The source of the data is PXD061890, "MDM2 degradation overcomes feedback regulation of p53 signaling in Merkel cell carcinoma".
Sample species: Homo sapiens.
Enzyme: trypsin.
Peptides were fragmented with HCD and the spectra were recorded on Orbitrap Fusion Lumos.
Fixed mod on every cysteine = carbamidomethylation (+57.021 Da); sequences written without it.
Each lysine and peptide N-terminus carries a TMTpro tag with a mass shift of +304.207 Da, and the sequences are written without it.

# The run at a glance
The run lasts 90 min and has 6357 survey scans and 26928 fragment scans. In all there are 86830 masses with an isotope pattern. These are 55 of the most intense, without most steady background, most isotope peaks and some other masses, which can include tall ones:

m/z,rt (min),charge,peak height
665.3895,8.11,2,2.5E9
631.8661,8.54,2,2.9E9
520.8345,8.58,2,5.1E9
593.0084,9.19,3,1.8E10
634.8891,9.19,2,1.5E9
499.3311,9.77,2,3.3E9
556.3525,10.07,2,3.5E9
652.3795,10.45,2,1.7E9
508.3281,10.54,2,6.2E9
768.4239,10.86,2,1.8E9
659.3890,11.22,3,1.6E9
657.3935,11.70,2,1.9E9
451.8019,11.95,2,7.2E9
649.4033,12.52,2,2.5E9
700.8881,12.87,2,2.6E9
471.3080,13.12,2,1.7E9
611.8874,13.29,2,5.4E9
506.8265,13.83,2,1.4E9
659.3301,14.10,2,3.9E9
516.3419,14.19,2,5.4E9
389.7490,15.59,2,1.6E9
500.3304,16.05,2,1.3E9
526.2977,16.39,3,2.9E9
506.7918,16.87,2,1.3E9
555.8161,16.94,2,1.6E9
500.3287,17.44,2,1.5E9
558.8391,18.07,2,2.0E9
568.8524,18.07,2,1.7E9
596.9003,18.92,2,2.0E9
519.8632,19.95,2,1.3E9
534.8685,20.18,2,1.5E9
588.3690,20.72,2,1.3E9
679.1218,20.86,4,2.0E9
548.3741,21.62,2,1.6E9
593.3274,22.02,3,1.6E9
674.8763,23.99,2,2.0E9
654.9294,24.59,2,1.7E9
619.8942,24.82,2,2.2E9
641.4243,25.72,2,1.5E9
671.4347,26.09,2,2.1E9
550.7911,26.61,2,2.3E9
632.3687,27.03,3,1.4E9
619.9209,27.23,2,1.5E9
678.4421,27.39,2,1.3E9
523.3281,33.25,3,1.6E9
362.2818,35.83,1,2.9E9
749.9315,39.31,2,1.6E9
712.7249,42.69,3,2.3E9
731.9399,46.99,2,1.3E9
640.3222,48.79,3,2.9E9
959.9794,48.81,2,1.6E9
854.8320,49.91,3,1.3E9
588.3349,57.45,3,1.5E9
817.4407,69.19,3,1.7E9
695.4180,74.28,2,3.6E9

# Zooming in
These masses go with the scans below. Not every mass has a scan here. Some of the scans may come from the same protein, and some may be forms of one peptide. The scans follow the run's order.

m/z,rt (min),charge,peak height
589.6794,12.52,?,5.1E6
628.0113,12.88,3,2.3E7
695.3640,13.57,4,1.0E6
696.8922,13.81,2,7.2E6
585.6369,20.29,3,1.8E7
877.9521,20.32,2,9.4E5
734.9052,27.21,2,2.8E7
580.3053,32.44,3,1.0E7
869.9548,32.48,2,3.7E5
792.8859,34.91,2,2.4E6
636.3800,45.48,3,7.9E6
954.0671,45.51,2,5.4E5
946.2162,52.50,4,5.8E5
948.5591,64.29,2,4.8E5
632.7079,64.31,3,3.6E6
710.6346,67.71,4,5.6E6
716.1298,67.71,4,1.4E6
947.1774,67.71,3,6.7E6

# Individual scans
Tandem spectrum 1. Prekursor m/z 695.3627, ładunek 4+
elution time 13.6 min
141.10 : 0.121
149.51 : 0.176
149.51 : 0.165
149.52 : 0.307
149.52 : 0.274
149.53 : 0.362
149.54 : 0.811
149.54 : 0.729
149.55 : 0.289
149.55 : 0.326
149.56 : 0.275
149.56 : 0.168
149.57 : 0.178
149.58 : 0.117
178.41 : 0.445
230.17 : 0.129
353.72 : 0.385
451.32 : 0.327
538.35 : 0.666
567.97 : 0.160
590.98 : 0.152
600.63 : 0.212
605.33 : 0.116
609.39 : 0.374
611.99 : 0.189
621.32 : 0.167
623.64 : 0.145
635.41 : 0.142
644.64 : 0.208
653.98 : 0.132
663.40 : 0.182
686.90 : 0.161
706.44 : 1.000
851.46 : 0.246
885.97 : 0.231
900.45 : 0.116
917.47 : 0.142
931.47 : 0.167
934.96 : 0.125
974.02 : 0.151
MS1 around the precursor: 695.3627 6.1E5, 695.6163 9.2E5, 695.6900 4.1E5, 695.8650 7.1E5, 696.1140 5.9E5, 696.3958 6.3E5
Labelled peaks: nothing assigned
Possible identities: none found

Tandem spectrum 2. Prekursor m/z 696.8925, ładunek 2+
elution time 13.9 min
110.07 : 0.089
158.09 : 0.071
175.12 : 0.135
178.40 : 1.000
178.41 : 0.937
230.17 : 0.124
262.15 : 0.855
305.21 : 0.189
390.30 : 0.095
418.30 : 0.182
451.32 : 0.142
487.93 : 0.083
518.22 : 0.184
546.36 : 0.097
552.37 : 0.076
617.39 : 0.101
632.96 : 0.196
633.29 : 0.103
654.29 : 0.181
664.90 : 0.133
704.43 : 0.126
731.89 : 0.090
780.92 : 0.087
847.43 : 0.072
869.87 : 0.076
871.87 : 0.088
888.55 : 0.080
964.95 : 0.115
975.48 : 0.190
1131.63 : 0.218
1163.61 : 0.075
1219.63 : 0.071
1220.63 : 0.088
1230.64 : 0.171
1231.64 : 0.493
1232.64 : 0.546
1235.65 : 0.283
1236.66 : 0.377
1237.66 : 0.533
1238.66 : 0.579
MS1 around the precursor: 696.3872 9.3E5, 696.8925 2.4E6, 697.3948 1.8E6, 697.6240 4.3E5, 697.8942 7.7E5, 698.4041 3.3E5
Labelled peaks:
y1: 175.12
y2: 262.15
y8: 847.43
y9: 975.48
b1: 418.30
b2: 546.36
b3: 617.39
b4: 704.43
b6: 888.55
b8: 1131.63
y1-NH3: 158.09
a1: 390.30
cleaved tag: 305.21
Possible identities:
* LQASLAQDSR (99%)
From: Phospholipid-transporting ATPase ID (ATP8B2, P98198)

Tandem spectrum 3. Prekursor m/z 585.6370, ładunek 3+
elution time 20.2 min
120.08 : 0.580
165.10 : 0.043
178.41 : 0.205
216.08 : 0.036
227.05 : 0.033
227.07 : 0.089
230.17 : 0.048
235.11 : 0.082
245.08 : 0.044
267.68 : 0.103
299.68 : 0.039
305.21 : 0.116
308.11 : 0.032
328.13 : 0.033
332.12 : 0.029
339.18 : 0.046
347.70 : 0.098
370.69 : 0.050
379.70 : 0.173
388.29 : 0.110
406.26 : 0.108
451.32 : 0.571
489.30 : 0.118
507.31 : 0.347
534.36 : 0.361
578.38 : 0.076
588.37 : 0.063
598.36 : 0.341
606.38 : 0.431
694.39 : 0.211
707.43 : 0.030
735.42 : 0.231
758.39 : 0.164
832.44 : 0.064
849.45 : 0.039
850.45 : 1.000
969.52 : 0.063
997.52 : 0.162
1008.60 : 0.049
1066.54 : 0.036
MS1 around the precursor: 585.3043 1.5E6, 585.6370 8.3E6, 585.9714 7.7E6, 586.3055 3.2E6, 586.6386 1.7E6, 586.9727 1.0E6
Labelled peaks:
y1: 451.32
y2: 598.36
y2^2: 299.68
y3: 758.39
y3^2: 379.70
b1: 406.26
b2: 507.31
b3: 606.38
b4: 735.42
b5: 850.45
b6: 997.52
y2-CH4SO: 534.36
y2-CH4SO^2: 267.68
y3-CH4SO: 694.39
y3-CH4SO^2: 347.70
b2-H2O: 489.30
b3-H2O: 588.37
b5-H2O: 832.44
a3: 578.38
a4: 707.43
a6: 969.52
internal-ED-H2O: 227.07
internal-ED: 245.08
internal-FC: 308.11
immonium F: 120.08
cleaved tag: 305.21
Possible identities:
* TTVEDFCM[+15.9949]K (99%)
From: Developmentally-regulated GTP-binding protein 1 (DRG1, Q9Y295)

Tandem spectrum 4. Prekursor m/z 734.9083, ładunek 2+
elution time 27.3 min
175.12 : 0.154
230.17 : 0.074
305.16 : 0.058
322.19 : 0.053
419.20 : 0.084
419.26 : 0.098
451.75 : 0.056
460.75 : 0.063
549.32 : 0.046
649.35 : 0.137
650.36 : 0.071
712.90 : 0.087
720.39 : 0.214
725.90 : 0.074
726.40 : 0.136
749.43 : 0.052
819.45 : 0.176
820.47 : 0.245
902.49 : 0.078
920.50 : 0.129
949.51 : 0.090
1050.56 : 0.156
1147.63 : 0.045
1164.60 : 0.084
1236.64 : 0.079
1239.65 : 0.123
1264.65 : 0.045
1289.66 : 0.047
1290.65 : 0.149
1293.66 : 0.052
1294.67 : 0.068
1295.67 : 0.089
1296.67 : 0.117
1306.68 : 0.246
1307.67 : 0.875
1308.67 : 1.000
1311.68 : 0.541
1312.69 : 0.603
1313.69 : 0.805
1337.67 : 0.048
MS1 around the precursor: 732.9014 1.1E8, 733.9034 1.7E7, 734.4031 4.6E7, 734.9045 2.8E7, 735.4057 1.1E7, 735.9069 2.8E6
Labelled peaks:
y1: 175.12
y2: 322.19
y4: 549.32
y5: 650.36
y6: 749.43
y7: 820.47
y8: 949.51
y9: 1050.56
b1: 419.26
b3: 649.35
b4: 720.39
b5: 819.45
b6: 920.50
b8: 1147.63
y2-NH3: 305.16
y3-NH3: 419.20
b6-H2O: 902.49
precursor-H2O^2: 725.90
precursor-NH3^2: 726.40
Possible identities:
* NTEAVTLNFR (99%)
From: Cleavage and polyadenylation specificity factor subunit 3 (CPSF3, Q9UKF6)

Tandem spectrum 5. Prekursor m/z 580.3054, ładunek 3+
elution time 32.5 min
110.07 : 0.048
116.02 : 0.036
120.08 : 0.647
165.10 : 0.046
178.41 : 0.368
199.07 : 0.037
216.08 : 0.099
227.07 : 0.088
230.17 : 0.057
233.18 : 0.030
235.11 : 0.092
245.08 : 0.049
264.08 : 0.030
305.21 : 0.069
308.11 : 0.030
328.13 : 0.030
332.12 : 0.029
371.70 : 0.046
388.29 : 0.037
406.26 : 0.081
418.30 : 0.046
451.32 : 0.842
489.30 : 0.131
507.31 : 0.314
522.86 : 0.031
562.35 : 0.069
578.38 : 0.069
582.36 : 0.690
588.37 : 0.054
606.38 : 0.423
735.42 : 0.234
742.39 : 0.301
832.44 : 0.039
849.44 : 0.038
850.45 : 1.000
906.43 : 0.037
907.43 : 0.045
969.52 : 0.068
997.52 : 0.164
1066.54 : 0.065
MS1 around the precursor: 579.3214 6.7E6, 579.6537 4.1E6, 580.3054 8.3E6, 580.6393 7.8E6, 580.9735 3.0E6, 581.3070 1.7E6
Relative to scan 3, this peptide measures about 15.99 Da lighter. The peaks in common include that scan's b1, b2, b3, b4, b5, b6 and y1. Moved by the same mass, divided by the ion's charge: scan 3's y2 to 582.36, y3 to 742.39, y3^2 to 371.70.
Labelled peaks:
y1: 451.32
y2: 582.36
y3: 742.39
y3^2: 371.70
b1: 406.26
b2: 507.31
b3: 606.38
b4: 735.42
b5: 850.45
b6: 997.52
b2-H2O: 489.30
b3-H2O: 588.37
b5-H2O: 832.44
a3: 578.38
a6: 969.52
internal-ED-H2O: 227.07
internal-ED: 245.08
internal-FC: 308.11
immonium F: 120.08
cleaved tag: 305.21
Possible identities:
* TTVEDFCMK (99%)
From: Developmentally-regulated GTP-binding protein 1 (DRG1, Q9Y295)

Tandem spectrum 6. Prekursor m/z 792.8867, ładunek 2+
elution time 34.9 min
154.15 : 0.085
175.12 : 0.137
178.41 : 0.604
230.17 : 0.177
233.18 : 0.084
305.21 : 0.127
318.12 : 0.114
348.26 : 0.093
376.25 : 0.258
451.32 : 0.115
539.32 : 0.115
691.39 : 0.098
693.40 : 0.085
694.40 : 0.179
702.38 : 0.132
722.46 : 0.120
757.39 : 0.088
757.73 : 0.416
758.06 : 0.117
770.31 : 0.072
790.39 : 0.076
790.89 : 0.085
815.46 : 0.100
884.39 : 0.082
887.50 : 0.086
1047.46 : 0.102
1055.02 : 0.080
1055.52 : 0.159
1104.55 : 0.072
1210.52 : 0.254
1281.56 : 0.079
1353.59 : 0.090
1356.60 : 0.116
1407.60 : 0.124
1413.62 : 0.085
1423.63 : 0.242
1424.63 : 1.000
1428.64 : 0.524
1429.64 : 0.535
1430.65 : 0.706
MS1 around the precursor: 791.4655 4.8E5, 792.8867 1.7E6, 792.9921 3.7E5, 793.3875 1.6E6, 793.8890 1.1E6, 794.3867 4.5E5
Labelled peaks:
y1: 175.12
y6: 770.31
b1: 376.25
b2: 539.32
b3: 702.38
b4: 815.46
y2-NH3: 318.12
a1: 348.26
cleaved tag: 305.21
Possible identities:
* AYYLACGFCR (90%)
From: Dynactin subunit 4 (DCTN4, Q9UJW0)

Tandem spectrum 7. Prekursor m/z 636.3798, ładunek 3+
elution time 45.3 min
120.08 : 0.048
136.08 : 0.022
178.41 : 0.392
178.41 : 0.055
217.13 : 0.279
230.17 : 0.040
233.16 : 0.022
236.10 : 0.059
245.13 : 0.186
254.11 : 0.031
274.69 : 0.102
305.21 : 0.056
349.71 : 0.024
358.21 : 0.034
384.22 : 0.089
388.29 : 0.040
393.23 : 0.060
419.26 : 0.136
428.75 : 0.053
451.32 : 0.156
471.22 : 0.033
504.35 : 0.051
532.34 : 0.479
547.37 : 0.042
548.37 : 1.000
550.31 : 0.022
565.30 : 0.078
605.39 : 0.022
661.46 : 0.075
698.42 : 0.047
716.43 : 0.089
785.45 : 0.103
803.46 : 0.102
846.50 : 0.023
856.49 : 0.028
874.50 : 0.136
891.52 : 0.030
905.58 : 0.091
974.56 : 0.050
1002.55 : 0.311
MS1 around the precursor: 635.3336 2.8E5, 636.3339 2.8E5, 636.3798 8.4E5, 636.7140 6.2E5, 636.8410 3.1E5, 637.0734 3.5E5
Labelled peaks:
y1: 451.32
y2: 548.37
y2^2: 274.69
y3: 661.46
y5: 905.58
b1: 419.26
b2: 532.34
b4: 716.43
b5: 803.46
b6: 874.50
b7: 1002.55
b4-H2O: 698.42
b5-H2O: 785.45
b6-H2O: 856.49
a2: 504.35
a6: 846.50
a7: 974.56
internal-PF-CO: 217.13
internal-PF: 245.13
internal-PFI: 358.21
internal-PSSAQ: 471.22
immonium F: 120.08
cleaved tag: 305.21
Possible identities:
* NLPSSAQPFIPK (99%)
From: Regulation of nuclear pre-mRNA domain-containing protein 2 (RPRD2, Q5VT52)

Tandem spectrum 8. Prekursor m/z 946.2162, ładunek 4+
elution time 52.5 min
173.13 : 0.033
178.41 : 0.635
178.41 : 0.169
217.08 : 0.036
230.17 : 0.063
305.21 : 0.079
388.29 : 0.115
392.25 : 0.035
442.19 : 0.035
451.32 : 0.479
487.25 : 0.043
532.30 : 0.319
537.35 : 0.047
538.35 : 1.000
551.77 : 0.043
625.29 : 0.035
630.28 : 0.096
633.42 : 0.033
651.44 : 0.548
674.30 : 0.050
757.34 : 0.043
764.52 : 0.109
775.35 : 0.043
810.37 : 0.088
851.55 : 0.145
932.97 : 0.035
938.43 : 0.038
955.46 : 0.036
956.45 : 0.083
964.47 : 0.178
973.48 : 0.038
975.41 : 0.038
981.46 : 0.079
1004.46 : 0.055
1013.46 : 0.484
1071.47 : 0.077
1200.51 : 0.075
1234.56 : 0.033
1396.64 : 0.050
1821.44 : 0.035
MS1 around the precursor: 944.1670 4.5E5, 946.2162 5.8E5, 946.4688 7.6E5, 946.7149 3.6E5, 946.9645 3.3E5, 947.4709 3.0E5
Labelled peaks:
y1: 451.32
y2: 538.35
y3: 651.44
y4: 764.52
y5: 851.55
b1: 392.25
b3: 630.28
b6: 956.45
b7: 1071.47
b8: 1200.51
b12^2: 1013.46
y3-H2O: 633.42
b3-H3PO4: 532.30
b5-H2O: 810.37
b6-H2O: 938.43
b7-H3PO4: 973.48
b12-H3PO4^2: 964.47
b12-H2O^2: 1004.46
internal-DT: 217.08
internal-PTQD: 442.19
cleaved tag: 305.21
Possible identities:
* SGT[+79.9663]PTQDEM[+15.9949]MDKPTSSSVDTMSLLSK (75%)
* SGT[+79.9663]PTQDEMM[+15.9949]DKPTSSSVDTMSLLSK (10%)
* something else (15%)
The doubt is over which residue is modified.
From: Regulation of nuclear pre-mRNA domain-containing protein 2 (RPRD2, Q5VT52)

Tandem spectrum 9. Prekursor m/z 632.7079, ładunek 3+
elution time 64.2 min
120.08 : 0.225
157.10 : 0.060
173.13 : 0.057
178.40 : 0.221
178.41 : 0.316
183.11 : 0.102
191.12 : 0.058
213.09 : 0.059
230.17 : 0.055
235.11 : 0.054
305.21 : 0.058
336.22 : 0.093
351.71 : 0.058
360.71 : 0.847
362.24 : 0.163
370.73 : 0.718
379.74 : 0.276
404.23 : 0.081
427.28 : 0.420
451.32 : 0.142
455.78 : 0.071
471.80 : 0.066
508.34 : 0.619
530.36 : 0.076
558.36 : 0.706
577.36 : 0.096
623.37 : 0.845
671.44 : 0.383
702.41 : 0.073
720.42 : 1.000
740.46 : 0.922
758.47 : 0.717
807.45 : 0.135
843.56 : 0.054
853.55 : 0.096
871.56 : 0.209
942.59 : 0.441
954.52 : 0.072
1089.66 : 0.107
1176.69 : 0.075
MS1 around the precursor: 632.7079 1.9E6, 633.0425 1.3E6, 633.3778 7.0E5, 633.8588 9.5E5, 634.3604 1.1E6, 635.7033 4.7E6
Labelled peaks:
y1: 451.32
y2: 508.34
y3: 623.37
y4: 720.42
y4^2: 360.71
y5: 807.45
y5^2: 404.23
y6: 954.52
b1: 362.24
b3: 558.36
b4: 671.44
b5: 758.47
b6: 871.56
b7: 942.59
b8: 1089.66
b9: 1176.69
y4-H2O: 702.41
b5-H2O: 740.46
b6-H2O: 853.55
a3: 530.36
a6: 843.56
internal-PN[+0.9840]: 213.09
internal-FS: 235.11
immonium F: 120.08
cleaved tag: 305.21
Possible identities:
* GPVLSLAFSPN[+0.9840]GK (99%)
From: TAF5-like RNA polymerase II p300/CBP-associated factor-associated factor 65 kDa subunit 5L (TAF5L, O75529)

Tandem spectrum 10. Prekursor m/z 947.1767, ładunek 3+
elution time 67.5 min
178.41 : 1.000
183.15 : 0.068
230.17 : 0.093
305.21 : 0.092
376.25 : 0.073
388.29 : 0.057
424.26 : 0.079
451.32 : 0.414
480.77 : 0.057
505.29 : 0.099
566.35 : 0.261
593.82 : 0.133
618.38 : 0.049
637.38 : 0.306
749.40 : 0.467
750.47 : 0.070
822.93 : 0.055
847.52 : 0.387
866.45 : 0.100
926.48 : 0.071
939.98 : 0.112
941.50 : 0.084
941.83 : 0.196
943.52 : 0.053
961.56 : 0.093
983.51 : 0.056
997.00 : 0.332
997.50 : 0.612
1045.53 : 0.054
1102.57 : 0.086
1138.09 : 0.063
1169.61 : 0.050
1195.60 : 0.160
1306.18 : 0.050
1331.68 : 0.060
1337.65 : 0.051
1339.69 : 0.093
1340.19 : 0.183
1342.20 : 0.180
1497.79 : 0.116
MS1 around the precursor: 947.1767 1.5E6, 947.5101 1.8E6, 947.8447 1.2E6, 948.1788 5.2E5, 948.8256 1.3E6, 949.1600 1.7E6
Labelled peaks:
y1: 451.32
y2: 566.35
y3: 637.38
y4: 750.47
y5: 847.52
y5^2: 424.26
y6: 961.56
b1: 376.25
b2: 505.29
b3: 618.38
b6^2: 480.77
b8^2: 593.82
b11: 1497.79
b11^2: 749.40
b12^2: 822.93
b13^2: 866.45
b14^2: 939.98
b15^2: 997.00
b16^2: 1045.53
y17-H2O^2: 1102.57
b6-NH3: 943.52
b8-NH3: 1169.61
precursor-NH3^3: 941.50
cleaved tag: 305.21
precursor-NH3^3 M+1: 941.83
b15^2 M+1: 997.50
Possible identities:
* AELGERPEPVDFSFNPLADK (99%)
From: Phospholipid-transporting ATPase ID (ATP8B2, P98198)

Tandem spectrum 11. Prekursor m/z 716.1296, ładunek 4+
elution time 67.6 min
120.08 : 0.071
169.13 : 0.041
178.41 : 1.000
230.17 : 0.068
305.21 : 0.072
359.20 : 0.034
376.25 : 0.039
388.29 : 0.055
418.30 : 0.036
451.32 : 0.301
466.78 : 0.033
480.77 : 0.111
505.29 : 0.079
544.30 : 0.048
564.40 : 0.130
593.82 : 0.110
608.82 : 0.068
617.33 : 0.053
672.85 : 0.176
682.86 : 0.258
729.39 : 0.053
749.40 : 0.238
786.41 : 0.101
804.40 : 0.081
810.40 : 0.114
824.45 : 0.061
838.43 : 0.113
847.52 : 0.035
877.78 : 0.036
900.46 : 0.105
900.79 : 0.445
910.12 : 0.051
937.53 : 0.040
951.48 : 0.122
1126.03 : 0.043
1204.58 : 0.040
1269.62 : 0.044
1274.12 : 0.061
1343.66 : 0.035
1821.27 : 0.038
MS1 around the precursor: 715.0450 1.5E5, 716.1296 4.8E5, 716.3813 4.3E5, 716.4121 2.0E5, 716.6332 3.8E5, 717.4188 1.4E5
Labelled peaks:
y1: 451.32
y9^2: 682.86
y12^2: 838.43
y14^2: 951.48
y18^3: 786.41
b1: 376.25
b2: 505.29
b6^2: 480.77
b8^2: 593.82
b11^2: 749.40
immonium F: 120.08
cleaved tag: 305.21
Possible identities:
* AELGERPEPVDFSFNPLADK with a sodium ion in place of a proton (+21.982 Da); the site is not settled (40%)
* something else (60%)
From: Phospholipid-transporting ATPase ID (ATP8B2, P98198), if the peptide is right

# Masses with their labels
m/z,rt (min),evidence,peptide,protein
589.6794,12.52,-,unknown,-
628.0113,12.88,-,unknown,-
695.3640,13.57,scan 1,unknown,-
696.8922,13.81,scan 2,LQASLAQDSR,ATP8B2
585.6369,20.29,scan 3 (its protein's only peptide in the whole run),TTVEDFCM[+15.9949]K,DRG1 (rests on one peptide)
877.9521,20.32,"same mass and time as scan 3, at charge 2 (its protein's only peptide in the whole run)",TTVEDFCM[+15.9949]K,DRG1 (rests on one peptide)
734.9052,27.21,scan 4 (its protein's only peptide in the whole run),NTEAVTLNFR,CPSF3 (rests on one peptide)
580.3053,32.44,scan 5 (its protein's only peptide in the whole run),TTVEDFCMK,DRG1 (rests on one peptide)
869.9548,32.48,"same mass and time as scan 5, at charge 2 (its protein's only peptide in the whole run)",TTVEDFCMK,DRG1 (rests on one peptide)
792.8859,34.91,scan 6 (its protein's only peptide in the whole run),AYYLACGFCR,DCTN4 (rests on one peptide)
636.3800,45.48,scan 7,NLPSSAQPFIPK,RPRD2
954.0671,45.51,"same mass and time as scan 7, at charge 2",NLPSSAQPFIPK,RPRD2
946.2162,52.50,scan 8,SGT[+79.9663]PTQDEM[+15.9949]MDKPTSSSVDTMSLLSK (site uncertain),RPRD2
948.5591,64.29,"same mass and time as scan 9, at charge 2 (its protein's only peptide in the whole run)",GPVLSLAFSPN[+0.9840]GK,TAF5L (rests on one peptide)
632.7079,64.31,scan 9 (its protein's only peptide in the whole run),GPVLSLAFSPN[+0.9840]GK,TAF5L (rests on one peptide)
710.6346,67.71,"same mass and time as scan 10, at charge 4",AELGERPEPVDFSFNPLADK,ATP8B2
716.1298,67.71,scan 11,"AELGERPEPVDFSFNPLADK and a sodium ion in place of a proton (+21.982 Da), position not fixed by the fragments (only a guess)","ATP8B2, if the peptide is right"
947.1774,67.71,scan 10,AELGERPEPVDFSFNPLADK,ATP8B2

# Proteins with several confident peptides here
- Scans 2 and 10: 2 peptides of Phospholipid-transporting ATPase ID (ATP8B2, P98198). These scans cover residues 444-463 and 635-644 of its 1209 residues. Scan 11 may belong here too.
- Scans 7 and 8: 2 peptides of Regulation of nuclear pre-mRNA domain-containing protein 2 (RPRD2, Q5VT52). These scans cover residues 577-588 and 730-755 of its 1461 residues.